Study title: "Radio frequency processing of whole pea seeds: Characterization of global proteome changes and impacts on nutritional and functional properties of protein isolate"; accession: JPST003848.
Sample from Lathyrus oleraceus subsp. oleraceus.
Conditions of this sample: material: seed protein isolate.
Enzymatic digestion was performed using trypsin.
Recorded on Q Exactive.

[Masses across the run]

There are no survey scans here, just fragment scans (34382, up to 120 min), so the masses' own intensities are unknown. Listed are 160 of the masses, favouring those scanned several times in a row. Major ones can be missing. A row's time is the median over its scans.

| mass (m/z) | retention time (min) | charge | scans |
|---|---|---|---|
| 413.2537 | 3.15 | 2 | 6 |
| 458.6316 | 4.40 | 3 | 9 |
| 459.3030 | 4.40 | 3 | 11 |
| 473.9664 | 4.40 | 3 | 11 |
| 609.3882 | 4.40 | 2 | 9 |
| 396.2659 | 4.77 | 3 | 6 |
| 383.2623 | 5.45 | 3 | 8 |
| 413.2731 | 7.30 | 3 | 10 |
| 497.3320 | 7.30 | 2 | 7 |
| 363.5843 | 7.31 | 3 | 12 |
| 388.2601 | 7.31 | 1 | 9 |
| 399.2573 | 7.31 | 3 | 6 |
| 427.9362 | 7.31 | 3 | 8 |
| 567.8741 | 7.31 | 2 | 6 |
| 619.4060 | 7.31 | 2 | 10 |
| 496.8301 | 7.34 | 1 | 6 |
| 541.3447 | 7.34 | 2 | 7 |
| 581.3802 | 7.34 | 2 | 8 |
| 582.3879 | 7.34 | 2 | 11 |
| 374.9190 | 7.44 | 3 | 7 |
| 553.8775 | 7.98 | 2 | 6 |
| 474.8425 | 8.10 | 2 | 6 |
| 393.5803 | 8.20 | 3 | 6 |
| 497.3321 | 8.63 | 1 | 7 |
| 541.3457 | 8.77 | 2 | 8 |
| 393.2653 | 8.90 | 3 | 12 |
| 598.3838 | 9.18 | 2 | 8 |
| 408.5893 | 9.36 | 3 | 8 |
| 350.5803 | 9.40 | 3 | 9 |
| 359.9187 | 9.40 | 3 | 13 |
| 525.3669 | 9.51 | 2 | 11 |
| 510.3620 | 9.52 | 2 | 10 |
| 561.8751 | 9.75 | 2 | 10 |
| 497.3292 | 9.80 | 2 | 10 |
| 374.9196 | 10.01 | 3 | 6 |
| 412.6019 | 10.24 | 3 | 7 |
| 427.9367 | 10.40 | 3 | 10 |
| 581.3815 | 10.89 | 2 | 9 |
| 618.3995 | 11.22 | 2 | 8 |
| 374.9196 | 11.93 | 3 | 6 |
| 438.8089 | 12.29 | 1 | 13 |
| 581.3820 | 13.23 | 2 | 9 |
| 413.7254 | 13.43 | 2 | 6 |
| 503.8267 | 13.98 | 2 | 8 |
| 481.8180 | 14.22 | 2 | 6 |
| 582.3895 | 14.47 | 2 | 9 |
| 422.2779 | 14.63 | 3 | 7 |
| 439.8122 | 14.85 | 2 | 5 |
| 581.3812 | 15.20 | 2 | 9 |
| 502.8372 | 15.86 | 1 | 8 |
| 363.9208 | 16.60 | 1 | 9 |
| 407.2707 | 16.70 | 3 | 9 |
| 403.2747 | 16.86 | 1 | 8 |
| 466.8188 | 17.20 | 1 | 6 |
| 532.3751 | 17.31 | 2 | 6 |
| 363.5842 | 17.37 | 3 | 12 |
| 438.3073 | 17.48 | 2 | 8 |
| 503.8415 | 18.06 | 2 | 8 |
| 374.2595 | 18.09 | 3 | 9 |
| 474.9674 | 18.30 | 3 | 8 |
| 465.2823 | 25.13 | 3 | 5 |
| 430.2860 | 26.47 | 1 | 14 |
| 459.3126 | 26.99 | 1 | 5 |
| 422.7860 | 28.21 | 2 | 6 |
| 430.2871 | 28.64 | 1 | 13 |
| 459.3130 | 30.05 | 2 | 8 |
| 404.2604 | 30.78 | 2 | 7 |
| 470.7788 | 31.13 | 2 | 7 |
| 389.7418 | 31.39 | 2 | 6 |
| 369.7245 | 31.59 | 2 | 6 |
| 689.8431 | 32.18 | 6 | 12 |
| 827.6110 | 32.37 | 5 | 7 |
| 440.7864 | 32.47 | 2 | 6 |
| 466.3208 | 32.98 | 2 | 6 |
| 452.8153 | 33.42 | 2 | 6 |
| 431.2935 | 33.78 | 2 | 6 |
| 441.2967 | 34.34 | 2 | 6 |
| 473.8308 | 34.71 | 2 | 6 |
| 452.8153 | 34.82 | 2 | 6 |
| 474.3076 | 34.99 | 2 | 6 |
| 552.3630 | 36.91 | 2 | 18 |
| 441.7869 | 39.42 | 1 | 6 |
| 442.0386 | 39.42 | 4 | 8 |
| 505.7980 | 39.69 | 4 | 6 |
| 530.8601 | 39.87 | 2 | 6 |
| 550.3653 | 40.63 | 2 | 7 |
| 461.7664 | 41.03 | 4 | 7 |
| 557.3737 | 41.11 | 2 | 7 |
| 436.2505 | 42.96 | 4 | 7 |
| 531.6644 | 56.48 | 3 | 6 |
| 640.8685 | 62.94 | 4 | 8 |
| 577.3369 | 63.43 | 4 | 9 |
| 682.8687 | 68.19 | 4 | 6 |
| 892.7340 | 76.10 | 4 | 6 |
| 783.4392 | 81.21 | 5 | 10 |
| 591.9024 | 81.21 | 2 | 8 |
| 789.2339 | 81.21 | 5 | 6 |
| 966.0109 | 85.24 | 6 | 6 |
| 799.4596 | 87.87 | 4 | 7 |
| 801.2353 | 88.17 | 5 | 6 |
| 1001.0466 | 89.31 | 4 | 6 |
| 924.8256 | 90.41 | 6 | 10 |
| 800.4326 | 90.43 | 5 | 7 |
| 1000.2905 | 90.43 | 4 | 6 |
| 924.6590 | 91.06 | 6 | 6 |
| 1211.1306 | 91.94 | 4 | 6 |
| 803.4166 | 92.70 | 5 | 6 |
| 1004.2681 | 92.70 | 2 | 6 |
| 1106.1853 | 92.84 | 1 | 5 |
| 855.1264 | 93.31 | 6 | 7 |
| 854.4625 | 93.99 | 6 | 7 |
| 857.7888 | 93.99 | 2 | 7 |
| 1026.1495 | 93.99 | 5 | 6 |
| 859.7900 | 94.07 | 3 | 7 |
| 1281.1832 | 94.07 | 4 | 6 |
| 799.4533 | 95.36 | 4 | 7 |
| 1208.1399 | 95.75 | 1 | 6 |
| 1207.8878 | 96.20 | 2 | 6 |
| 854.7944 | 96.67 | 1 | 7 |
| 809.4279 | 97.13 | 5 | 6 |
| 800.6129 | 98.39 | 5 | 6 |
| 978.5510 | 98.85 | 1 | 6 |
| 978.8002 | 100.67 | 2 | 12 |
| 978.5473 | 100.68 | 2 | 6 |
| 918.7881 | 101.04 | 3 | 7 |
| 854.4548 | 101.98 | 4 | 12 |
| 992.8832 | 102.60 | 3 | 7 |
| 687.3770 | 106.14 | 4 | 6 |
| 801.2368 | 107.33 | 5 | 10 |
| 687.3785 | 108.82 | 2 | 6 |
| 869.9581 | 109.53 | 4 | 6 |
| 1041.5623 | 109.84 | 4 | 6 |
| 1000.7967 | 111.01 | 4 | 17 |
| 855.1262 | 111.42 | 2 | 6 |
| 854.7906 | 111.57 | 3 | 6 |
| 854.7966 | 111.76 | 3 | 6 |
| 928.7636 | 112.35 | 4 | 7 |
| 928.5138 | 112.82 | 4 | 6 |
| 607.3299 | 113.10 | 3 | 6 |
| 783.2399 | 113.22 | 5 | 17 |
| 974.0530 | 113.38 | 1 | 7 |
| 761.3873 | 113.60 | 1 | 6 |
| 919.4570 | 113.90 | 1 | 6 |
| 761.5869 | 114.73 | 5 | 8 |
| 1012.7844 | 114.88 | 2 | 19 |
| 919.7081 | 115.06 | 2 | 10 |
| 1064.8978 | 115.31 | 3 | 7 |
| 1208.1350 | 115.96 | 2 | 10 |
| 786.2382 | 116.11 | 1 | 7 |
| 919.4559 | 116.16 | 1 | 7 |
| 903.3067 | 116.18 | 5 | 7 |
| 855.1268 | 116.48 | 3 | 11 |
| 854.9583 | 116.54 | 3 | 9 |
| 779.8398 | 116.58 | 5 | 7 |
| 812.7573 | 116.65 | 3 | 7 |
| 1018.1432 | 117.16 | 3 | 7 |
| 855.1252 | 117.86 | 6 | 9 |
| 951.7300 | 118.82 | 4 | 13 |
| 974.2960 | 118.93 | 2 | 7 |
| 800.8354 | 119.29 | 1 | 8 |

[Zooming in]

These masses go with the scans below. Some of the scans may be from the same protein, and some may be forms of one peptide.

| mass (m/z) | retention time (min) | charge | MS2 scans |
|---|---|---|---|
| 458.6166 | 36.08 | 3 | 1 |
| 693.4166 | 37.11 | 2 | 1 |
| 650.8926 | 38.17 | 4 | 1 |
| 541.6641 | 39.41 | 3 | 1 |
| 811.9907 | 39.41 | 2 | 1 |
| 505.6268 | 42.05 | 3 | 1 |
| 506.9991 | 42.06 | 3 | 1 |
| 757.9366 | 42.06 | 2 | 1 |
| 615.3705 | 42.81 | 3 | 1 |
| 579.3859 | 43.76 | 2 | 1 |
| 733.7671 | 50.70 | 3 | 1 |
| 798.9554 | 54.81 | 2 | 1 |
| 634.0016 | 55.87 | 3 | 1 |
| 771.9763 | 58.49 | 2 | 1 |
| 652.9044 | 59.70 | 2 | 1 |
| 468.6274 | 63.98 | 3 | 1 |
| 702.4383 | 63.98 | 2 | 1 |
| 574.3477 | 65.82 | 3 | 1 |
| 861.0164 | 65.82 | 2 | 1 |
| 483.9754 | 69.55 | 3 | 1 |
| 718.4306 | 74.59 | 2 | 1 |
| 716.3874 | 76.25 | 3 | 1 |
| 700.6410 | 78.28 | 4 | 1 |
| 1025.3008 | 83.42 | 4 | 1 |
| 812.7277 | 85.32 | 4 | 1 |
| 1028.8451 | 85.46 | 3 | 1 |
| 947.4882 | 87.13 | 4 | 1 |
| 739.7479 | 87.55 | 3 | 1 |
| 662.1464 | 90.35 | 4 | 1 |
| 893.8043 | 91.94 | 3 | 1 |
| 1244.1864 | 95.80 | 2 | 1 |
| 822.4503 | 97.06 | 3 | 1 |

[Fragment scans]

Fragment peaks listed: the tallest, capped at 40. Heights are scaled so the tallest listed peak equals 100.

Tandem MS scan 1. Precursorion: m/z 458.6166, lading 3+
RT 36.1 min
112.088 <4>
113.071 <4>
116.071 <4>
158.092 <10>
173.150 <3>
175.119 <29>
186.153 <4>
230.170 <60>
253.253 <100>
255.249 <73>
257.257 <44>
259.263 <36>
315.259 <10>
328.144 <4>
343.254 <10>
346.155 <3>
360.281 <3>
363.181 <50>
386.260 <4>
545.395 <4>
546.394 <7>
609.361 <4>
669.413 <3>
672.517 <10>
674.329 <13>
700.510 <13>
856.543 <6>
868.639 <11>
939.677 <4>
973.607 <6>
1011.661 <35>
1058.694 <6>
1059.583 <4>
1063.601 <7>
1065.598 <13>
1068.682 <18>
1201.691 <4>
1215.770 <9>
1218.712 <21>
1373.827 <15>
Fragment assignments: {"175.12": "y1", "363.18": "y3", "674.33": "y6", "343.25": "b1", "700.51": "b2", "1011.66": "b5", "1068.68": "b6", "158.09": "y1-NH3", "346.16": "y3-NH3", "315.26": "a1", "672.52": "a2", "1373.83": "prec", "669.41": "internal K(tmt)PVD", "112.09": "Imm-R-NH3", "230.17": "whole tag"}
Top candidate: (tmt)-IK(tmt)PVDGMR [very high, 99%]

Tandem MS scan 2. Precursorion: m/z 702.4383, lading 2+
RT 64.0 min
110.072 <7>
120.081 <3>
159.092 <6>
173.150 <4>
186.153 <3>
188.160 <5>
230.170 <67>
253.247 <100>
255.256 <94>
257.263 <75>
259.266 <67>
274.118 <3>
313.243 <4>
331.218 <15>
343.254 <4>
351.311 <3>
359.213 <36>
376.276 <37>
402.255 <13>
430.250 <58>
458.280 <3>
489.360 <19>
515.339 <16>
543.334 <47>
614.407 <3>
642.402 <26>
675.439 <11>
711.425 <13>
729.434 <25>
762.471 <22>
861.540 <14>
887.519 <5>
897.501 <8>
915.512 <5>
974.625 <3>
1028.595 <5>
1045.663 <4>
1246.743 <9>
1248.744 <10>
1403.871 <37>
Fragment assignments: {"376.28": "y1", "489.36": "y2", "675.44": "y3", "762.47": "y4", "861.54": "y5", "974.63": "y6", "1045.66": "y7", "359.21": "b1", "430.25": "b2", "543.33": "b3", "642.40": "b4", "729.43": "b5", "915.51": "b6", "1028.60": "b7", "711.43": "b5-H2O", "897.50": "b6-H2O", "331.22": "a1", "402.26": "a2", "515.34": "a3", "614.41": "a4", "887.52": "a6", "1403.87": "prec", "274.12": "internal SW", "159.09": "Imm-W", "230.17": "whole tag"}
Top candidate: (tmt)-EAIVSWIK(tmt) [very high, 99%]

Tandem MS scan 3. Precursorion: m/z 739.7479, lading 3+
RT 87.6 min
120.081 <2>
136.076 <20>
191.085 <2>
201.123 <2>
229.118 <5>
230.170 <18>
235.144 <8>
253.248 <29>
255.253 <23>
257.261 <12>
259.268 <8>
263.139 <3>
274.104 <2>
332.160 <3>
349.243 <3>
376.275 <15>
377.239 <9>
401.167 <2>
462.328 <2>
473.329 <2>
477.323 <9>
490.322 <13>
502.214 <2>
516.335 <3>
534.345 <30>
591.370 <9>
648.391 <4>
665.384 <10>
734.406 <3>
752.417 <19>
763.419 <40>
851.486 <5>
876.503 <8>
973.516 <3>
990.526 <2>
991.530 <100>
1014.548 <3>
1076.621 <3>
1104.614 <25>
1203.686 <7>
Fragment assignments: {"376.28": "y1", "477.32": "y2", "534.35": "y3", "665.38": "y4", "752.42": "y5", "851.49": "y6", "1014.55": "y7", "377.24": "b1", "490.32": "b2", "591.37": "b3", "648.39": "b4", "763.42": "b5", "876.50": "b6", "991.53": "b7", "1104.61": "b8", "1203.69": "b9", "516.34": "y3-H2O", "734.41": "y5-H2O", "973.52": "b7-H2O", "349.24": "a1", "462.33": "a2", "1076.62": "a8", "201.12": "internal DL-CO", "229.12": "internal DL", "235.14": "internal VY-CO", "263.14": "internal VY", "274.10": "internal TGD", "401.17": "internal GDLD", "120.08": "Imm-F", "136.08": "Imm-Y", "230.17": "whole tag"}
Top candidate: (tmt)-FITGDLDLVYVSMGTK(tmt) [very high, 99%]

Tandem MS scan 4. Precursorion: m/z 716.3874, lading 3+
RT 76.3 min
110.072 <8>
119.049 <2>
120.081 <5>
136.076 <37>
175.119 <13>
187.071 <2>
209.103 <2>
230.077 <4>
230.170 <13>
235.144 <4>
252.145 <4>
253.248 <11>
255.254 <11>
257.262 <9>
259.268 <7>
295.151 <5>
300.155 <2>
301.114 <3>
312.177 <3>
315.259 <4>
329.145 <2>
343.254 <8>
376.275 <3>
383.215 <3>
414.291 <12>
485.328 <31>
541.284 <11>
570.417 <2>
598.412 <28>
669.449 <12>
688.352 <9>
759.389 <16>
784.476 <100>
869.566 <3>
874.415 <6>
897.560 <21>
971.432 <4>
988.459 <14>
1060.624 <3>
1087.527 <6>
Fragment assignments: {"175.12": "y1", "312.18": "y2", "383.22": "y3", "541.28": "y5", "688.35": "y6", "759.39": "y7", "874.42": "y8", "988.46": "y9", "1087.53": "y10", "343.25": "b1", "414.29": "b2", "485.33": "b3", "598.41": "b4", "669.45": "b5", "784.48": "b6", "897.56": "b7", "1060.62": "b8", "295.15": "y2-NH3", "971.43": "y9-NH3", "315.26": "a1", "570.42": "a4", "869.57": "a7", "187.07": "internal AD", "209.10": "internal AH", "230.08": "internal ND", "300.16": "internal LAD", "301.11": "internal NDA", "329.15": "internal VND", "110.07": "Imm-H", "120.08": "Imm-F", "136.08": "Imm-Y", "230.17": "whole tag"}
Top candidate: (tmt)-LAALADLYVNDAFGTAHR [very high, 99%]

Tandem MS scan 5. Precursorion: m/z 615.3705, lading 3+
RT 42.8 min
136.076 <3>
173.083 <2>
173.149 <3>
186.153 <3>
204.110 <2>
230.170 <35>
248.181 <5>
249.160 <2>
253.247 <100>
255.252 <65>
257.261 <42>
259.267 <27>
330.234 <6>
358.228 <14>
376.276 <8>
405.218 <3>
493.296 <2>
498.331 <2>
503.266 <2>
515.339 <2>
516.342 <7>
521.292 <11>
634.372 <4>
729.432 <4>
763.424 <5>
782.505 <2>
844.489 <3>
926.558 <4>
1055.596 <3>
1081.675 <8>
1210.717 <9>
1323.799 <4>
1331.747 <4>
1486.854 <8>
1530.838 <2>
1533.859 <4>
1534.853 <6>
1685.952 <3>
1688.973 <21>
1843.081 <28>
Fragment assignments: {"376.28": "y1", "1081.68": "y6", "1210.72": "y7", "1323.80": "y8", "1486.85": "y9", "358.23": "b1", "521.29": "b2", "634.37": "b3", "763.42": "b4", "330.23": "a1", "493.30": "a2", "136.08": "Imm-Y", "230.17": "whole tag"}
Top candidate: (tmt)-QYIESGGFK(tmt)K(tmt) [very high, 99%]

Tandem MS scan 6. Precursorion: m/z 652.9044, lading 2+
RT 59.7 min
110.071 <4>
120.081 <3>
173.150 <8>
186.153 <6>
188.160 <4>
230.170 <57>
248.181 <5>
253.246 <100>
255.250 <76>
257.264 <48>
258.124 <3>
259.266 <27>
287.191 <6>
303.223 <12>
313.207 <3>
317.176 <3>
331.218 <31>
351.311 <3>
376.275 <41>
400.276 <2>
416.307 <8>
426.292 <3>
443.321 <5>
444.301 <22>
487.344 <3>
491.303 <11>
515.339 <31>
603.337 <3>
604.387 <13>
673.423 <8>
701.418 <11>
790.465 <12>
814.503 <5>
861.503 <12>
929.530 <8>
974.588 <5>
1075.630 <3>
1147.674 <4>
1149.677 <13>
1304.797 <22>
Fragment assignments: {"376.28": "y1", "491.30": "y2", "604.39": "y3", "790.47": "y4", "861.50": "y5", "974.59": "y6", "331.22": "b1", "444.30": "b2", "515.34": "b3", "701.42": "b4", "814.50": "b5", "929.53": "b6", "426.29": "b2-H2O", "303.22": "a1", "416.31": "a2", "487.34": "a3", "673.42": "a4", "1304.80": "prec", "230.17": "whole tag"}
Top candidate: (tmt)-TIAWLDK(tmt) [very high, 99%]

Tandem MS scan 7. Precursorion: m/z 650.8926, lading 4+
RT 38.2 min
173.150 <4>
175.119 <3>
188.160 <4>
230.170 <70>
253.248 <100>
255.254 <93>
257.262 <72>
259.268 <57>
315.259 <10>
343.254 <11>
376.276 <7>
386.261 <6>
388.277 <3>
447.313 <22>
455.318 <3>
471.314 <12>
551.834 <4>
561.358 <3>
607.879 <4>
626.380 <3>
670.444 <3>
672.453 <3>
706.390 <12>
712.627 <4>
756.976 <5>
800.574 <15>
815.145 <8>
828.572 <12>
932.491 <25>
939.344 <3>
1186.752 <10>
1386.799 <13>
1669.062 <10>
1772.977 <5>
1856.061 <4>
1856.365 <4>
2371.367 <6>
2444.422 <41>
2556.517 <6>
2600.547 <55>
Fragment assignments: {"376.28": "y1", "447.31": "y2", "706.39": "y5", "932.49": "y7", "1386.80": "y9", "1772.98": "y13", "343.25": "b1", "471.31": "b2", "828.57": "b3", "607.88": "b7²⁺", "1669.06": "b9", "315.26": "a1", "800.57": "a3", "2600.55": "prec", "230.17": "whole tag"}
Top candidate: (tmt)-LQK(tmt)PTSTPK(tmt)PEGSDAK(tmt) [very high, 99%]

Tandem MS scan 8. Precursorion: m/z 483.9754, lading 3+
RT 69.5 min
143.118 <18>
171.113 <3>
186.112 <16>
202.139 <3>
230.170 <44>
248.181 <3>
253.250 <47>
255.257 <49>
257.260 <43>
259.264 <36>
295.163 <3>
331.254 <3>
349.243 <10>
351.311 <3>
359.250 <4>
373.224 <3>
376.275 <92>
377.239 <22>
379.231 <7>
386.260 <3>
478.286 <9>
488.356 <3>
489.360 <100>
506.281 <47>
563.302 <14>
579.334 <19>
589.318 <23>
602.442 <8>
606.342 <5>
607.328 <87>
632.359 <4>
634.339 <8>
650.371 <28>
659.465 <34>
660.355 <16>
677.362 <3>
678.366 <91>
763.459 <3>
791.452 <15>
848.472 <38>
Fragment assignments: {"376.28": "y1", "489.36": "y2", "602.44": "y3", "659.47": "y4", "377.24": "b1", "506.28": "b2", "607.33": "b3", "678.37": "b4", "791.45": "b5", "848.47": "b6", "359.25": "y1-NH3", "589.32": "b3-H2O", "660.36": "b4-H2O", "349.24": "a1", "478.29": "a2", "579.33": "a3", "650.37": "a4", "763.46": "a5", "143.12": "internal IG-CO", "171.11": "internal IG", "230.17": "whole tag"}
Top candidate: (tmt)-FETAIGILK(tmt) [very high, 99%]

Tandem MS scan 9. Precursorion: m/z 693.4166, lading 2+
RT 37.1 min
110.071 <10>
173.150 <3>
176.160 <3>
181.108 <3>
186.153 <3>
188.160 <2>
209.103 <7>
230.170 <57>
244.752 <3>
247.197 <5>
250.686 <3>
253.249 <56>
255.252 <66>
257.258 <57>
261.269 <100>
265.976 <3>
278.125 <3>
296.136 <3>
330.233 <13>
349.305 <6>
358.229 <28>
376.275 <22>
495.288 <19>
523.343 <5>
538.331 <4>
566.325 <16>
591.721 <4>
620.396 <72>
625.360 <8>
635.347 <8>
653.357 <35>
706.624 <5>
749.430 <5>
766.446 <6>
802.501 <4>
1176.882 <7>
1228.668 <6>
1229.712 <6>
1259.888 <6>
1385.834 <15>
Fragment assignments: {"376.28": "y1", "523.34": "y2", "620.40": "y3", "358.23": "b1", "495.29": "b2", "566.33": "b3", "653.36": "b4", "766.45": "b5", "802.50": "y5-H2O", "635.35": "b4-H2O", "330.23": "a1", "538.33": "a3", "625.36": "a4", "1385.83": "prec", "278.13": "internal HAS-H2O", "296.14": "internal HAS", "110.07": "Imm-H", "230.17": "whole tag"}
Top candidate: (tmt)-QHASIPFK(tmt) [very high, 99%]

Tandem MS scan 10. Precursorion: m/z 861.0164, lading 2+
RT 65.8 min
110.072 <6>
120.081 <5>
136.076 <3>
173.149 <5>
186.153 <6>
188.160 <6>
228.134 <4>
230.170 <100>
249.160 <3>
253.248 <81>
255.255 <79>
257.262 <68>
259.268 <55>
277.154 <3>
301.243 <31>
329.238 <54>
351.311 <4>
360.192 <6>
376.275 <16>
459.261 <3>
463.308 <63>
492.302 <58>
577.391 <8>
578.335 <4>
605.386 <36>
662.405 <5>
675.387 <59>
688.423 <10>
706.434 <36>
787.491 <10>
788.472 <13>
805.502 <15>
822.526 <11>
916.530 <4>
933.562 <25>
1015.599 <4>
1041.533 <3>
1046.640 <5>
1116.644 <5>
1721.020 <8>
Fragment assignments: {"376.28": "y1", "463.31": "y2", "578.34": "y3", "675.39": "y4", "788.47": "y5", "916.53": "y6", "1015.60": "y7", "1116.64": "y8", "329.24": "b1", "492.30": "b2", "605.39": "b3", "706.43": "b4", "805.50": "b5", "933.56": "b6", "1046.64": "b7", "688.42": "b4-H2O", "787.49": "b5-H2O", "301.24": "a1", "577.39": "a3", "1721.02": "prec", "228.13": "internal VQ", "249.16": "internal YI-CO", "277.15": "internal YI", "136.08": "Imm-Y", "230.17": "whole tag"}
Top candidate: (tmt)-VYITVQLPDSK(tmt) [very high, 99%]

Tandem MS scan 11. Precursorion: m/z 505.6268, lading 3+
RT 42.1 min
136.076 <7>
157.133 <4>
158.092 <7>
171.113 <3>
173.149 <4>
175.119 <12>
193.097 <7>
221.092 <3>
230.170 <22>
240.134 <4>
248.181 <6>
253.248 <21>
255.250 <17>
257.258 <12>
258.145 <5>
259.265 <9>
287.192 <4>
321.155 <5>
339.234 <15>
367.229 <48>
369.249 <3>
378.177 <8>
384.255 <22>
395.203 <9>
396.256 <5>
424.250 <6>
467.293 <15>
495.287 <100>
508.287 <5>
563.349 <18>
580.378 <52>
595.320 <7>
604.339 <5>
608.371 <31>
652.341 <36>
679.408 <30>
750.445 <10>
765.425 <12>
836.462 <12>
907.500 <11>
Fragment assignments: {"175.12": "y1", "395.20": "y3", "508.29": "y4", "595.32": "y5", "652.34": "y6", "765.43": "y7", "836.46": "y8", "907.50": "y9", "367.23": "b1", "495.29": "b2", "608.37": "b3", "679.41": "b4", "750.45": "b5", "158.09": "y1-NH3", "321.16": "y2-NH3", "378.18": "y3-NH3", "339.23": "a1", "467.29": "a2", "580.38": "a3", "171.11": "internal LG", "193.10": "internal GY-CO", "221.09": "internal GY", "240.13": "internal LGS-H2O", "258.15": "internal LGS", "369.25": "internal IAAL", "136.08": "Imm-Y", "230.17": "whole tag"}
Top candidate: (tmt)-HQIAALGSLGYR [very high, 99%]

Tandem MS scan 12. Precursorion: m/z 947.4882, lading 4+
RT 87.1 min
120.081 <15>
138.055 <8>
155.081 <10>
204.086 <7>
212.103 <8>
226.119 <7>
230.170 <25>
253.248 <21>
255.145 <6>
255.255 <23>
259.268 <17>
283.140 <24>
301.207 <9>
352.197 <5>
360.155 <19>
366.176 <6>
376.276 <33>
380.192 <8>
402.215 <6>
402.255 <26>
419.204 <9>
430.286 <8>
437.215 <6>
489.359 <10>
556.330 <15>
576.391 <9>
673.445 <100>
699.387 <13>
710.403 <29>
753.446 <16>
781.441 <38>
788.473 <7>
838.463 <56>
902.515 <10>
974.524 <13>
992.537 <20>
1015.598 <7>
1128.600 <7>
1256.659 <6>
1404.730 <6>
Fragment assignments: {"376.28": "y1", "489.36": "y2", "576.39": "y3", "673.45": "y4", "788.47": "y5", "902.52": "y6", "1015.60": "y7", "301.21": "b1", "402.26": "b2", "556.33": "b4", "710.40": "b6", "781.44": "b7", "838.46": "b8", "992.54": "b10", "974.52": "b10-H2O", "1128.60": "b12-H2O", "1256.66": "b14-H2O", "753.45": "a7", "155.08": "internal PG", "212.10": "internal NP", "226.12": "internal PGA", "283.14": "internal PAN", "360.16": "internal PFD", "380.19": "internal PANP", "437.22": "internal PGPGAG", "120.08": "Imm-F", "230.17": "whole tag"}
Top candidate: (tmt)-ATPGPGAGPGPGAGFPANPFDFSAM(ox)SGLLNDPSIK(tmt) [high, 90%]

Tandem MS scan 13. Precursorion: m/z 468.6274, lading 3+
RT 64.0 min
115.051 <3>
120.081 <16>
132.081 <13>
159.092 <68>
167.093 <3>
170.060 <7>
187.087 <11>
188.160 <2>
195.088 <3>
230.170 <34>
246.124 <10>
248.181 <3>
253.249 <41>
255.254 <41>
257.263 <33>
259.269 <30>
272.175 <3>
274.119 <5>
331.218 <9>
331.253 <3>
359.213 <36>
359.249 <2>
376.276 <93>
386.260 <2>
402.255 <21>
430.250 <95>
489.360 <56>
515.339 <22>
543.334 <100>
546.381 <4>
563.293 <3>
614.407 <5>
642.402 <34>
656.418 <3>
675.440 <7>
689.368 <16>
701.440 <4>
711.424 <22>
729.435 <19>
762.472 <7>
Same neutral mass as scan 2, at another charge and at about the same time. Recurring here: scan 2's b2, b3, b4, b5, y1, y2, y3 and y4.
Fragment assignments: {"376.28": "y1", "489.36": "y2", "675.44": "y3", "762.47": "y4", "359.21": "b1", "430.25": "b2", "543.33": "b3", "642.40": "b4", "729.44": "b5", "359.25": "y1-NH3", "711.42": "b5-H2O", "331.22": "a1", "402.26": "a2", "515.34": "a3", "614.41": "a4", "701.44": "a5", "246.12": "internal SW-CO", "274.12": "internal SW", "159.09": "Imm-W", "230.17": "whole tag"}
Top candidate: (tmt)-EAIVSWIK(tmt) [very high, 99%]

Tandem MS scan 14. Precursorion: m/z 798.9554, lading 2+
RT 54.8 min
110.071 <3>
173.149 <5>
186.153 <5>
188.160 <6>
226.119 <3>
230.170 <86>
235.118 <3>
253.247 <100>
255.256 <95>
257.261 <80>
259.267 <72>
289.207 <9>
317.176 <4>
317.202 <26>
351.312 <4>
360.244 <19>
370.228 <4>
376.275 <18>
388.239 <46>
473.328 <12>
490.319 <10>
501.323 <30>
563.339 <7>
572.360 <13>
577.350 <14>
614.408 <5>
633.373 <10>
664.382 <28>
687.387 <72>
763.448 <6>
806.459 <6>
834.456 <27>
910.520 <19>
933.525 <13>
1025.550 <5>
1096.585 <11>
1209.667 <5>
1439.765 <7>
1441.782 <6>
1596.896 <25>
Fragment assignments: {"376.28": "y1", "490.32": "y2", "577.35": "y3", "664.38": "y4", "763.45": "y5", "910.52": "y6", "1025.55": "y7", "1096.59": "y8", "1209.67": "y9", "317.20": "b1", "388.24": "b2", "501.32": "b3", "572.36": "b4", "687.39": "b5", "834.46": "b6", "933.53": "b7", "370.23": "b2-H2O", "289.21": "a1", "360.24": "a2", "473.33": "a3", "806.46": "a6", "1596.90": "prec", "230.17": "whole tag"}
Top candidate: (tmt)-SAIADFVSSNK(tmt) [very high, 99%]

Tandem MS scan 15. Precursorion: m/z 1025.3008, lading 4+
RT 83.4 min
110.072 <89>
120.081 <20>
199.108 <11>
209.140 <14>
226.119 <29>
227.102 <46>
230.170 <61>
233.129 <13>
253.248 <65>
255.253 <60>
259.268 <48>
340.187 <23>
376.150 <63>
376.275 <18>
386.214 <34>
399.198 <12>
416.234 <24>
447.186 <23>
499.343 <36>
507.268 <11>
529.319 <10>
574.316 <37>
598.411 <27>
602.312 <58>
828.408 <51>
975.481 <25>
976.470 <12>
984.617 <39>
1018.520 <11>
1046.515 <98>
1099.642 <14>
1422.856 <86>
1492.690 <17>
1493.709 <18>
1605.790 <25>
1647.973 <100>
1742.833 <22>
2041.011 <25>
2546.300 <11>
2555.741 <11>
Fragment assignments: {"386.21": "y4", "984.62": "y7", "1099.64": "y8", "1422.86": "y11", "1647.97": "y13", "416.23": "b2", "602.31": "b3", "828.41": "b5", "975.48": "b6", "1046.52": "b7", "1492.69": "b11", "1605.79": "b12", "1742.83": "b13", "2041.01": "b17", "976.47": "b16-H2O²⁺", "574.32": "a3", "1018.52": "a7", "199.11": "internal PE-CO", "226.12": "internal PQ", "227.10": "internal PE", "340.19": "internal PEI", "376.15": "internal PYD", "447.19": "internal APYD", "110.07": "Imm-H", "120.08": "Imm-F", "230.17": "whole tag"}
Top candidate: (tmt)-EGWPEFAPYDAIHVGAAAPEIPQPLIDQLK(tmt)PGGR [high, 90%]

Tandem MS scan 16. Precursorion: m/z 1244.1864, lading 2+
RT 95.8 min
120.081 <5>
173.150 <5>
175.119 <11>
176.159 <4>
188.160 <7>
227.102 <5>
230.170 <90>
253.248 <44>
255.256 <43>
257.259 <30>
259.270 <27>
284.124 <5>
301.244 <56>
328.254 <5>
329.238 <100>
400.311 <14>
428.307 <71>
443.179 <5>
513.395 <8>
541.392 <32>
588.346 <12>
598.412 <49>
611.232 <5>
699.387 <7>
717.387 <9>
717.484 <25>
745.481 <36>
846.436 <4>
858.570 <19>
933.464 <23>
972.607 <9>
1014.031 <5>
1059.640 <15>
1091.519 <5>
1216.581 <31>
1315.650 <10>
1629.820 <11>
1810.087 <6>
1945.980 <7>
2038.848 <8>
Fragment assignments: {"175.12": "y1", "588.35": "y6", "717.39": "y7", "846.44": "y8", "933.46": "y9", "1216.58": "y12", "1315.65": "y13", "1629.82": "y16", "329.24": "b1", "428.31": "b2", "541.39": "b3", "598.41": "b4", "745.48": "b5", "858.57": "b6", "972.61": "b7", "1059.64": "b8", "301.24": "a1", "400.31": "a2", "513.40": "a3", "717.48": "a5", "227.10": "internal PE", "284.12": "internal GPE", "443.18": "internal PESE", "120.08": "Imm-F", "230.17": "whole tag"}
Top candidate: (tmt)-VVLGFLNSLVGPESEELAAASR [very high, 99%]

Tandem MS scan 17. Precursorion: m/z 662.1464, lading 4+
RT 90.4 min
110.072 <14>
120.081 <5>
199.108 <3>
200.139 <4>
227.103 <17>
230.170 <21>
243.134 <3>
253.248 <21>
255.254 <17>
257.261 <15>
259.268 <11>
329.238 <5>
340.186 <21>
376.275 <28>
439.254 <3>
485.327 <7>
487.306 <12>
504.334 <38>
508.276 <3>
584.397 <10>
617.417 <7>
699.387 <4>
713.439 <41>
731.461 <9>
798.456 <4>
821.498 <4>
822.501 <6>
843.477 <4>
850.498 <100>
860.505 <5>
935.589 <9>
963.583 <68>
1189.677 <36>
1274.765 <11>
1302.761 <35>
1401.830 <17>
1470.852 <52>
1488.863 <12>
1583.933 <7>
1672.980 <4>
Fragment assignments: {"376.28": "y1", "504.33": "y2", "617.42": "y3", "731.46": "y4", "860.51": "y5", "329.24": "b1", "485.33": "b3", "584.40": "b4", "713.44": "b5", "850.50": "b6", "963.58": "b7", "1189.68": "b9", "1302.76": "b10", "1401.83": "b11", "1488.86": "b12", "1672.98": "b14", "843.48": "y5-NH3", "1470.85": "b12-H2O", "1583.93": "b13-H2O", "822.50": "a6", "935.59": "a7", "1274.77": "a10", "199.11": "internal PE-CO", "227.10": "internal PE", "243.13": "internal EL", "340.19": "internal IPE", "439.25": "internal PELV", "110.07": "Imm-H", "230.17": "whole tag"}
Top candidate: (tmt)-VVGVEHIPELVSLAIENIQK(tmt) [very high, 99%]

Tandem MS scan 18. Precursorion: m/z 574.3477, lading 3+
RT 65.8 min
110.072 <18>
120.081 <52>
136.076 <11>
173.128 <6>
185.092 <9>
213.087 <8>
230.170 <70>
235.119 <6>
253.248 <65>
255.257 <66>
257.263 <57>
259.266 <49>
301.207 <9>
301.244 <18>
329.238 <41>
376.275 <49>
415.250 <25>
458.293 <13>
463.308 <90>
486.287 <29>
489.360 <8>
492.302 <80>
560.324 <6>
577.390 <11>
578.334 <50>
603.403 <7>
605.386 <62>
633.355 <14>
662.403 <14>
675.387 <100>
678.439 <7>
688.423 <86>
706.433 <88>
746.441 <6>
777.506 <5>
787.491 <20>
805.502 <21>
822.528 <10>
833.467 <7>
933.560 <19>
The same neutral mass as scan 10, at another charge and at about the same time. Recurring here: that scan's b3, b4, b5, b6, y1, y2, y3 and y4.
Fragment assignments: {"376.28": "y1", "463.31": "y2", "578.33": "y3", "675.39": "y4", "329.24": "b1", "492.30": "b2", "605.39": "b3", "706.43": "b4", "805.50": "b5", "933.56": "b6", "560.32": "y3-H2O", "688.42": "b4-H2O", "787.49": "b5-H2O", "301.24": "a1", "577.39": "a3", "678.44": "a4", "777.51": "a5", "185.09": "internal PD-CO", "213.09": "internal PD", "136.08": "Imm-Y", "230.17": "whole tag"}
Top candidate: (tmt)-VYITVQLPDSK(tmt) [very high, 99%]

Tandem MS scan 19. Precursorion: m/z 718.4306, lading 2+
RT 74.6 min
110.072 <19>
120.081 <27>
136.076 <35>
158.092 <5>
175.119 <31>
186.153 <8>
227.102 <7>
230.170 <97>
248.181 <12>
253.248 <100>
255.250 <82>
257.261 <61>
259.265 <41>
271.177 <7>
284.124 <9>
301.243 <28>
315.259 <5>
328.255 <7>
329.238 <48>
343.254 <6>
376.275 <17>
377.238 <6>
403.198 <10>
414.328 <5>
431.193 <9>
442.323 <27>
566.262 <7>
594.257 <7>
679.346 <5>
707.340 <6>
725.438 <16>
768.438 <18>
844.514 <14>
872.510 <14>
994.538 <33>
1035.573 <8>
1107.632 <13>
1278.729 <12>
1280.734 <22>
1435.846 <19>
Fragment assignments: {"175.12": "y1", "768.44": "y6", "994.54": "y8", "329.24": "b1", "442.32": "b2", "725.44": "b5", "872.51": "b6", "1035.57": "b7", "158.09": "y1-NH3", "271.18": "y2-NH3", "301.24": "a1", "414.33": "a2", "844.51": "a6", "1435.85": "prec", "284.12": "internal PEG", "431.19": "internal PEGF", "594.26": "internal PEGFY", "707.34": "internal PEGFYI", "120.08": "Imm-F", "136.08": "Imm-Y", "230.17": "whole tag"}
Top candidate: (tmt)-VLPEGFYILR [very high, 99%]

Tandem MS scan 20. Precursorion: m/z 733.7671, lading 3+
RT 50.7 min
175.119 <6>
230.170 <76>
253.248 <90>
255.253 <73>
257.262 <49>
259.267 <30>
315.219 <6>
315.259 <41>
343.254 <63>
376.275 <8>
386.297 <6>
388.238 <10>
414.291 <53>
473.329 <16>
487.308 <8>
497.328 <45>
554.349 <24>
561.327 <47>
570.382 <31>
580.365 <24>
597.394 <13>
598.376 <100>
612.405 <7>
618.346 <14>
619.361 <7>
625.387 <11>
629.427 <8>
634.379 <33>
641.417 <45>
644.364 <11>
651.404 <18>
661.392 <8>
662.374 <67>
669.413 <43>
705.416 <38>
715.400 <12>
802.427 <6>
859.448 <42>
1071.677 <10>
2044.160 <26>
Fragment assignments: {"376.28": "y1", "473.33": "y2", "629.43": "y3", "315.22": "y3²⁺", "1071.68": "y7", "388.24": "b2", "487.31": "b3", "802.43": "b6", "859.45": "b7", "612.41": "y3-NH3", "230.17": "whole tag"}
Top candidate: (tmt)-GTVNSNGVAVLTLDRPK(tmt) [high, 90%]

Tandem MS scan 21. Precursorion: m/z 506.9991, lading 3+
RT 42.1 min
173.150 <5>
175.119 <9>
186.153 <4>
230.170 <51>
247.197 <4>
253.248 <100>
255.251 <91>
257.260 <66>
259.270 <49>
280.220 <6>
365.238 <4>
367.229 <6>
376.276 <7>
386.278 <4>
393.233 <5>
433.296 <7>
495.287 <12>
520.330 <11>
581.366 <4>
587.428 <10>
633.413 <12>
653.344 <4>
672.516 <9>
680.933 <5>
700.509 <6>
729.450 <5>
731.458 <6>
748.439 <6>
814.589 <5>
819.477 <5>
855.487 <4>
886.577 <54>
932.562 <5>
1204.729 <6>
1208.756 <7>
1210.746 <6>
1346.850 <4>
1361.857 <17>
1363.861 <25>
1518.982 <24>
Fragment assignments: {"376.28": "y1", "433.30": "y2", "520.33": "y3", "633.41": "y4", "748.44": "y5", "819.48": "y6", "932.56": "y7", "587.43": "b1", "700.51": "b2", "386.28": "b3²⁺", "886.58": "b4", "672.52": "a2", "1518.98": "prec", "230.17": "whole tag"}
Top candidate: (tmt)-K(tmt)LADLSGK(tmt) [very high, 99%]

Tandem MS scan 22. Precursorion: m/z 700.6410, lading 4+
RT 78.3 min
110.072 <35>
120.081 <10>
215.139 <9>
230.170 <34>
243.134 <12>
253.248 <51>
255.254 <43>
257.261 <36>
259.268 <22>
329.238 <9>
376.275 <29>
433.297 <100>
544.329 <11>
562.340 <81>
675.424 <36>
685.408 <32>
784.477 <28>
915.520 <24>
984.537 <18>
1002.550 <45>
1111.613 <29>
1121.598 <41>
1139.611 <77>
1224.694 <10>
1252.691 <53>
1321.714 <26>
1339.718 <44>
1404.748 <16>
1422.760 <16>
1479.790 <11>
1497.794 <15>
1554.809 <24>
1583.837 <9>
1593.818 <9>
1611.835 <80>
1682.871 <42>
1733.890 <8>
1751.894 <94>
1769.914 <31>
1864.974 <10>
Fragment assignments: {"376.28": "y1", "433.30": "y2", "562.34": "y3", "675.42": "y4", "329.24": "b1", "685.41": "b5", "784.48": "b6", "915.52": "b7", "1002.55": "b8", "1139.61": "b9", "1252.69": "b10", "1339.72": "b11", "1497.79": "b13", "1554.81": "b14", "1611.84": "b15", "1682.87": "b16", "1769.91": "b17", "544.33": "y3-H2O", "984.54": "b8-H2O", "1121.60": "b9-H2O", "1321.71": "b11-H2O", "1422.76": "b12-H2O", "1479.79": "b13-H2O", "1593.82": "b15-H2O", "1751.89": "b17-H2O", "1864.97": "b18-H2O", "1111.61": "a9", "1224.69": "a10", "1583.84": "a15", "215.14": "internal LE-CO", "243.13": "internal LE", "110.07": "Imm-H", "230.17": "whole tag"}
Top candidate: (tmt)-VGVAEVMSHISTGGGASLELLEGK(tmt) [very high, 99%]

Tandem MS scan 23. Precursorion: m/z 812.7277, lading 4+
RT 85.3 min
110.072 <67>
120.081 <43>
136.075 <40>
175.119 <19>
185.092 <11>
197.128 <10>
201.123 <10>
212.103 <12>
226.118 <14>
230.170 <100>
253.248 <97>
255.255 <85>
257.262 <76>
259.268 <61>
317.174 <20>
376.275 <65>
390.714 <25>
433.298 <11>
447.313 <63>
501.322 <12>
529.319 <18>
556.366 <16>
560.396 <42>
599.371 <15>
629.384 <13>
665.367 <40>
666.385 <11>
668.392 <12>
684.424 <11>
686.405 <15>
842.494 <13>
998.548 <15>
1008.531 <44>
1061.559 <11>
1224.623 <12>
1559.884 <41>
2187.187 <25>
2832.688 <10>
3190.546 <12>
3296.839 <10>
Fragment assignments: {"376.28": "y1", "447.31": "y2", "560.40": "y3", "599.37": "b4", "686.41": "b5", "842.49": "b7", "2187.19": "b17", "668.39": "b5-H2O", "998.55": "b9-H2O", "230.17": "whole tag"}
Top candidate: (tmt)-AQGLSVGSSLVEEDK(tmt)LDLATTLLAK(tmt) selected as M+2 [high, 90%]

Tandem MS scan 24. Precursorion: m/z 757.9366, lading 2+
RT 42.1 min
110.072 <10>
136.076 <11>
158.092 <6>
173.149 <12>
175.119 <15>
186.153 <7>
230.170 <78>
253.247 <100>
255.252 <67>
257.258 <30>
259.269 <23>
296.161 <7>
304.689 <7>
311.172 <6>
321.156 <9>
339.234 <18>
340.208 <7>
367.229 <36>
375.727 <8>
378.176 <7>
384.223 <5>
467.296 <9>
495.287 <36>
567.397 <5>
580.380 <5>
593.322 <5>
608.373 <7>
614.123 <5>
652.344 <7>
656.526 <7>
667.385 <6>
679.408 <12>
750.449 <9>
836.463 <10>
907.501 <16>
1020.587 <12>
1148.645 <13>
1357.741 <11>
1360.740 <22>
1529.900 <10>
The same neutral mass as scan 11, at another charge and at about the same time. Shared peaks include that scan's b2, b3, b4, b5, y1, y6, y8 and y9.
Fragment assignments: {"175.12": "y1", "652.34": "y6", "836.46": "y8", "907.50": "y9", "1020.59": "y10", "1148.65": "y11", "367.23": "b1", "495.29": "b2", "608.37": "b3", "679.41": "b4", "750.45": "b5", "158.09": "y1-NH3", "321.16": "y2-NH3", "378.18": "y3-NH3", "339.23": "a1", "467.30": "a2", "580.38": "a3", "384.22": "internal QIAA", "110.07": "Imm-H", "136.08": "Imm-Y", "230.17": "whole tag"}
Top candidate: (tmt)-HQIAALGSLGYR [very high, 99%]

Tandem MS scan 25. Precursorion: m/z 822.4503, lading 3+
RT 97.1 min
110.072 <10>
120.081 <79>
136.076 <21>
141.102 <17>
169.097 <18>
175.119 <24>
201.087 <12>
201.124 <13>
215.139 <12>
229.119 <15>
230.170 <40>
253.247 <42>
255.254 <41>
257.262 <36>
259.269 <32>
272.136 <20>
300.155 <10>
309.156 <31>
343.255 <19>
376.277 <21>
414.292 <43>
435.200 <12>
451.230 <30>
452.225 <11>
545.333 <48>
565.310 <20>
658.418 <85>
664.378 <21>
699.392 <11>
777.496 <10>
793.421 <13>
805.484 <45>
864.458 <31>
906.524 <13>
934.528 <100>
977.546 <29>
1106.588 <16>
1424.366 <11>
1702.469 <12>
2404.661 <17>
Fragment assignments: {"175.12": "y1", "452.23": "y3", "565.31": "y4", "664.38": "y5", "793.42": "y6", "864.46": "y7", "977.55": "y8", "1106.59": "y9", "343.26": "b1", "414.29": "b2", "545.33": "b3", "658.42": "b4", "805.48": "b5", "934.53": "b6", "272.14": "y2-NH3", "435.20": "y3-NH3", "777.50": "a5", "141.10": "internal PA-CO", "169.10": "internal PA", "201.09": "internal AE", "201.12": "internal TV", "229.12": "internal VE", "300.16": "internal AEV", "120.08": "Imm-F", "136.08": "Imm-Y", "230.17": "whole tag"}
Top candidate: (tmt)-LAMLFEPAGTVEIAEVIYNR [very high, 99%]

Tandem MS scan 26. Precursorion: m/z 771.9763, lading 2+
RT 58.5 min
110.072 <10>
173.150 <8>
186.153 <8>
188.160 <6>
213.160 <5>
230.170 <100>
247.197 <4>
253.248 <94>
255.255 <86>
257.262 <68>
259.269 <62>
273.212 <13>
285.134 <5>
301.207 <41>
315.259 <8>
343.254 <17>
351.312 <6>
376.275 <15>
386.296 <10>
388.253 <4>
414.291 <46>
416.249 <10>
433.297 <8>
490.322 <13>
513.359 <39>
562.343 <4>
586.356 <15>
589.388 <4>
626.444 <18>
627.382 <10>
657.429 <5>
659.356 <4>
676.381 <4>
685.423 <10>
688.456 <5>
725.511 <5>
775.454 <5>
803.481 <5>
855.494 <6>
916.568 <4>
Fragment assignments: {"376.28": "y1", "589.39": "y3", "688.46": "y4", "803.48": "y5", "916.57": "y6", "343.25": "b1", "490.32": "b2", "627.38": "b3", "855.49": "b5", "315.26": "a1", "110.07": "Imm-H", "230.17": "whole tag"}
Top candidate: (tmt)-LFHIDVNVK(tmt) [high, 90%]

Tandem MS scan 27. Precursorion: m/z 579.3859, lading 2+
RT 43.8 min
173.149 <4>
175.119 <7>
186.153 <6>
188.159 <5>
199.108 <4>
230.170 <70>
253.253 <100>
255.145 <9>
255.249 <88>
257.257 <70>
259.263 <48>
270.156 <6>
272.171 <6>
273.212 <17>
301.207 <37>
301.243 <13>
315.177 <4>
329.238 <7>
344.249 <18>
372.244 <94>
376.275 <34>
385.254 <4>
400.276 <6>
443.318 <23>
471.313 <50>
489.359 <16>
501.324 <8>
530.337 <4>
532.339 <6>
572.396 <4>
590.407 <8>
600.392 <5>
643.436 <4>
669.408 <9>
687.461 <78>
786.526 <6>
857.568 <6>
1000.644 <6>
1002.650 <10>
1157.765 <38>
Fragment assignments: {"376.28": "y1", "489.36": "y2", "590.41": "y3", "687.46": "y4", "786.53": "y5", "857.57": "y6", "301.21": "b1", "372.24": "b2", "471.31": "b3", "669.41": "b5", "572.40": "y3-H2O", "385.25": "y5-NH3²⁺", "273.21": "a1", "344.25": "a2", "443.32": "a3", "1157.77": "prec", "199.11": "internal PT", "230.17": "whole tag"}
Top candidate: (tmt)-AAVPTIK(tmt) [very high, 99%]

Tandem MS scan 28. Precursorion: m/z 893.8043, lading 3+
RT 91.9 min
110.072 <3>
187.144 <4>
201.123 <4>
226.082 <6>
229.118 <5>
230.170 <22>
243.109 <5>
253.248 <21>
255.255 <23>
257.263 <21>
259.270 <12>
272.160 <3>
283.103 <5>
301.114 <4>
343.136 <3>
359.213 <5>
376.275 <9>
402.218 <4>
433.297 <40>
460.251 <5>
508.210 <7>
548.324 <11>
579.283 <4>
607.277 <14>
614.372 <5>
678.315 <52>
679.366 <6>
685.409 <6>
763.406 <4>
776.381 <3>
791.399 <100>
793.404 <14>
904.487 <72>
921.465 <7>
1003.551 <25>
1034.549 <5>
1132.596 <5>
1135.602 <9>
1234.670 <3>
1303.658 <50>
Fragment assignments: {"376.28": "y1", "433.30": "y2", "548.32": "y3", "679.37": "y4", "793.40": "y5", "921.47": "y6", "1034.55": "y7", "1135.60": "y8", "1234.67": "y9", "359.21": "b1", "508.21": "b2", "607.28": "b3", "678.32": "b4", "791.40": "b5", "904.49": "b6", "1003.55": "b7", "1132.60": "b8", "1303.66": "b10", "776.38": "y5-NH3", "579.28": "a3", "763.41": "a5", "201.12": "internal VT", "229.12": "internal VE", "243.11": "internal QN", "272.16": "internal AVT", "283.10": "internal ENG-H2O", "301.11": "internal ENG", "230.17": "whole tag"}
Top candidate: [+229.1629]-EC[+45.9877]VALLVENGAAVTLQNMDGK[+229.1629] [high, 90%]

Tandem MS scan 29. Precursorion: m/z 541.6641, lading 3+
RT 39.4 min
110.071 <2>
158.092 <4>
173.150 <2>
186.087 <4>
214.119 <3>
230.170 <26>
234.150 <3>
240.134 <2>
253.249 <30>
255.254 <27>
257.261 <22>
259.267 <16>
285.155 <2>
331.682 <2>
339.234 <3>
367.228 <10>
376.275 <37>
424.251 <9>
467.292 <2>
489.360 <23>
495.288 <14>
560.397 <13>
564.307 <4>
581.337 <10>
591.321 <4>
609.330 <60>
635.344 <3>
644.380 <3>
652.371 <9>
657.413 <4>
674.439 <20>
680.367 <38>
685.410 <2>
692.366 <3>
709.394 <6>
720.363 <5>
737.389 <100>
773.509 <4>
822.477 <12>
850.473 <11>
Fragment assignments: {"376.28": "y1", "489.36": "y2", "560.40": "y3", "674.44": "y4", "773.51": "y5", "367.23": "b1", "424.25": "b2", "495.29": "b3", "609.33": "b4", "680.37": "b5", "737.39": "b6", "850.47": "b7", "657.41": "y4-NH3", "591.32": "b4-H2O", "331.68": "b5-H2O²⁺", "720.36": "b6-NH3", "339.23": "a1", "467.29": "a3", "581.34": "a4", "652.37": "a5", "709.39": "a6", "822.48": "a7", "158.09": "internal AN-CO", "186.09": "internal AN", "214.12": "internal VN", "285.16": "internal VNA", "110.07": "Imm-H", "230.17": "whole tag"}
Top candidate: (tmt)-HGANAGLVNALK(tmt) [very high, 99%]

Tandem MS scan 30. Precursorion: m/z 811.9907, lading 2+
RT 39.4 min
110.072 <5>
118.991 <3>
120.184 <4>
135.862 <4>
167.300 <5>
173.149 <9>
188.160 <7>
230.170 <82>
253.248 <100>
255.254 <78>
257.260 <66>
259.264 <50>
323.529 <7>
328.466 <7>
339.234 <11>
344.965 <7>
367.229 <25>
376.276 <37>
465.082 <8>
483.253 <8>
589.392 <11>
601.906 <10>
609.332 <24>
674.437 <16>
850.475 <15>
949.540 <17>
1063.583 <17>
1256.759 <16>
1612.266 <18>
The same neutral mass as scan 29, at another charge and at about the same time. The peaks in common include that scan's b1, b4, b7, y1 and y4.
Fragment assignments: {"376.28": "y1", "674.44": "y4", "1256.76": "y11", "367.23": "b1", "609.33": "b4", "850.48": "b7", "949.54": "b8", "1063.58": "b9", "339.23": "a1", "110.07": "Imm-H", "230.17": "whole tag"}
Top candidate: (tmt)-HGANAGLVNALK(tmt) [very high, 99%]

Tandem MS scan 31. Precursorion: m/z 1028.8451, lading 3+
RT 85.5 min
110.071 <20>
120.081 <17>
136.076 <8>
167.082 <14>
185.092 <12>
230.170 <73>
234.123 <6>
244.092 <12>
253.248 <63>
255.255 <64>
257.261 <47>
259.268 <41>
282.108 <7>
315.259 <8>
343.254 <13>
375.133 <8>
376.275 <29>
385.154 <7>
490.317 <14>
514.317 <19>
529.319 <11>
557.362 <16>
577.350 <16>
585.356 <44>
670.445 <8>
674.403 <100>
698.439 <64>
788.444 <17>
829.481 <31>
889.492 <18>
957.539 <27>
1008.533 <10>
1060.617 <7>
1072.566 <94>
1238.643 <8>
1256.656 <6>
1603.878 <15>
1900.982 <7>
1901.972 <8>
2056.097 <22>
Fragment assignments: {"376.28": "y1", "490.32": "y2", "577.35": "y3", "674.40": "y4", "788.44": "y5", "889.49": "y6", "343.25": "b1", "514.32": "b3", "585.36": "b4", "698.44": "b5", "829.48": "b6", "957.54": "b7", "1072.57": "b8", "1256.66": "b10", "1238.64": "b10-H2O", "315.26": "a1", "557.36": "a4", "670.45": "a5", "167.08": "internal PS-H2O", "185.09": "internal PS", "244.09": "internal QD", "375.13": "internal MQD", "120.08": "Imm-F", "230.17": "whole tag"}
Top candidate: (tmt)-LGNALMQDPSMSSMLENFTNPSNK(tmt) [very high, 99%]

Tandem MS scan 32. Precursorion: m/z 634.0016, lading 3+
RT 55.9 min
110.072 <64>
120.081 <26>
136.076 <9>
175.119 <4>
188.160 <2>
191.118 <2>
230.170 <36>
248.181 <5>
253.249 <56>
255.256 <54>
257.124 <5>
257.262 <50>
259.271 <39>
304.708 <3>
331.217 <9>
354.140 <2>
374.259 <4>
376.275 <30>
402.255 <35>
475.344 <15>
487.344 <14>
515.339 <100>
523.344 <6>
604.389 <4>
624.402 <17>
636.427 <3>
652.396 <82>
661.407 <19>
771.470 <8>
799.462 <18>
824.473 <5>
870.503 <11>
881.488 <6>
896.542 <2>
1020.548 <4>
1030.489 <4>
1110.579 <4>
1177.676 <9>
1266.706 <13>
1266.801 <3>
Fragment assignments: {"376.28": "y1", "475.34": "y2", "604.39": "y3", "661.41": "y4", "824.47": "y5", "881.49": "y6", "1030.49": "y7", "331.22": "b1", "402.26": "b2", "515.34": "b3", "652.40": "b4", "799.46": "b5", "870.50": "b6", "374.26": "a2", "487.34": "a3", "624.40": "a4", "771.47": "a5", "110.07": "Imm-H", "120.08": "Imm-F", "136.08": "Imm-Y", "230.17": "whole tag"}
Top candidate: [+229.1629]-TALHFAC[+45.9877]GYGEVK[+229.1629] [high, 90%]

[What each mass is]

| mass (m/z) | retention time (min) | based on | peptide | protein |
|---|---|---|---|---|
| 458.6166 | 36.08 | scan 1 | (tmt)-IK(tmt)PVDGMR | soluble epoxide hydrolase (A0A9D4XN92) |
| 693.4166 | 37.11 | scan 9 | (tmt)-QHASIPFK(tmt) | Protein disulfide-isomerase (A0A9D4X3V5) |
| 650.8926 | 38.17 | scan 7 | (tmt)-LQK(tmt)PTSTPK(tmt)PEGSDAK(tmt) | Protein disulfide-isomerase (A0A9D4X3V5) |
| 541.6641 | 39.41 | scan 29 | (tmt)-HGANAGLVNALK(tmt) | L-ascorbate peroxidase (A0A9D4WQH1) |
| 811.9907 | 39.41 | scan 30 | (tmt)-HGANAGLVNALK(tmt) | L-ascorbate peroxidase (A0A9D4WQH1) |
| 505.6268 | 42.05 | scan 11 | (tmt)-HQIAALGSLGYR | soluble epoxide hydrolase (A0A9D4XN92) |
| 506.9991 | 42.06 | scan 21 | (tmt)-K(tmt)LADLSGK(tmt) | Phosphoglycerate kinase (A0A9D5B9J8) |
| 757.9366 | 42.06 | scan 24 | (tmt)-HQIAALGSLGYR | soluble epoxide hydrolase (A0A9D4XN92) |
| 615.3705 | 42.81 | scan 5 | (tmt)-QYIESGGFK(tmt)K(tmt) | soluble epoxide hydrolase (A0A9D4XN92) |
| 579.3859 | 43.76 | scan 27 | (tmt)-AAVPTIK(tmt) | Phosphoglycerate kinase (A0A9D5B9J8) |
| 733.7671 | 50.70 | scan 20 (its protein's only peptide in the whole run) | (tmt)-GTVNSNGVAVLTLDRPK(tmt) | 3-hydroxyisobutyryl-CoA hydrolase (A0A9D4VHU9) (rests on one peptide) |
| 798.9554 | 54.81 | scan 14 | (tmt)-SAIADFVSSNK(tmt) | Protein disulfide-isomerase (A0A9D4X3V5) |
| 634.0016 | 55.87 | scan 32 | [+229.1629]-TALHFAC[+45.9877]GYGEVK[+229.1629] | STI1/HOP DP domain-containing protein (A0A9D4X3A9) |
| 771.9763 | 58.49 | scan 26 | (tmt)-LFHIDVNVK(tmt) | Protein disulfide-isomerase (A0A9D4X3V5) |
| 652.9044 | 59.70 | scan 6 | (tmt)-TIAWLDK(tmt) | Succinate dehydrogenase [ubiquinone] flavoprotein subunit, mitochondrial (A0A9D4YG42) |
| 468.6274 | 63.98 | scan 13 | (tmt)-EAIVSWIK(tmt) | Protein disulfide-isomerase (A0A9D4X3V5) |
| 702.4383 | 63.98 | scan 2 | (tmt)-EAIVSWIK(tmt) | Protein disulfide-isomerase (A0A9D4X3V5) |
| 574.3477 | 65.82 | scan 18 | (tmt)-VYITVQLPDSK(tmt) | Co-chaperone protein p23 (A0A9D5A8A6) |
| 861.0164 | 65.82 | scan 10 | (tmt)-VYITVQLPDSK(tmt) | Co-chaperone protein p23 (A0A9D5A8A6) |
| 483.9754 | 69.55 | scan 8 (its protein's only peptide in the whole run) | (tmt)-FETAIGILK(tmt) | ATP synthase 24 kDa subunit, mitochondrial (A0A9D4VI41) (rests on one peptide) |
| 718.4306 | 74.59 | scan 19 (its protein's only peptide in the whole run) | (tmt)-VLPEGFYILR | AB hydrolase-1 domain-containing protein (A0A9D4VPF1) (rests on one peptide) |
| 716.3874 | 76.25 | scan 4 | (tmt)-LAALADLYVNDAFGTAHR | Phosphoglycerate kinase (A0A9D5B9J8) |
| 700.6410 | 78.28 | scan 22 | (tmt)-VGVAEVMSHISTGGGASLELLEGK(tmt) | Phosphoglycerate kinase (A0A9D5B9J8) |
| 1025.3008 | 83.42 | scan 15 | (tmt)-EGWPEFAPYDAIHVGAAAPEIPQPLIDQLK(tmt)PGGR | Protein-L-isoaspartate O-methyltransferase (A0A9D4WQK1) |
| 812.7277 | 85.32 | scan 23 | (tmt)-AQGLSVGSSLVEEDK(tmt)LDLATTLLAK(tmt) selected as M+2 | Phosphoglycerate kinase (A0A9D5B9J8) |
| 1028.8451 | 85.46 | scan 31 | (tmt)-LGNALMQDPSMSSMLENFTNPSNK(tmt) | STI1/HOP DP domain-containing protein (A0A9D4X3A9) |
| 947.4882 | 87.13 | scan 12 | (tmt)-ATPGPGAGPGPGAGFPANPFDFSAM(ox)SGLLNDPSIK(tmt) | STI1/HOP DP domain-containing protein (A0A9D4X3A9) |
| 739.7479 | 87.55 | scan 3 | (tmt)-FITGDLDLVYVSMGTK(tmt) | soluble epoxide hydrolase (A0A9D4XN92) |
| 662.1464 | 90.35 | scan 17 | (tmt)-VVGVEHIPELVSLAIENIQK(tmt) | Protein-L-isoaspartate O-methyltransferase (A0A9D4WQK1) |
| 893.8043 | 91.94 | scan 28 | [+229.1629]-EC[+45.9877]VALLVENGAAVTLQNMDGK[+229.1629] | STI1/HOP DP domain-containing protein (A0A9D4X3A9) |
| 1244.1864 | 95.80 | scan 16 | (tmt)-VVLGFLNSLVGPESEELAAASR | Protein disulfide-isomerase (A0A9D4X3V5) |
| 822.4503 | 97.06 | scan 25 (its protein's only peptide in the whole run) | (tmt)-LAMLFEPAGTVEIAEVIYNR | 31 kDa ribonucleoprotein (A0A9D5BFW5) (rests on one peptide) |

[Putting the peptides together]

- Scans 1, 3, 5, 11 and 24: 4 peptides of soluble epoxide hydrolase (KIW84_030577, A0A9D4XN92). These scans cover residues 49-60, 142-149 and 265-290 of its 327 residues.
- Scans 2, 7, 9, 13, 14, 16 and 26: 6 peptides of Protein disulfide-isomerase (KIW84_057702, A0A9D4X3V5). These scans cover residues 173-180, 206-227, 245-253, 277-287 and 523-546 of its 568 residues.
- Scans 4, 21, 22, 23 and 27: 5 peptides of Phosphoglycerate kinase (KIW84_010283, A0A9D5B9J8). These scans cover residues 118-124, 212-229, 307-331, 416-423 and 441-464 of its 480 residues.
- Scans 12, 28, 31 and 32: 4 peptides of STI1/HOP DP domain-containing protein (KIW84_056463, A0A9D4X3A9). These scans cover residues 31-65, 124-147, 258-270 and 303-323 of its 347 residues.
- Scans 15 and 17: 2 peptides of Protein-L-isoaspartate O-methyltransferase (KIW84_053486, A0A9D4WQK1). These scans cover residues 172-191 and 212-245 of its 291 residues.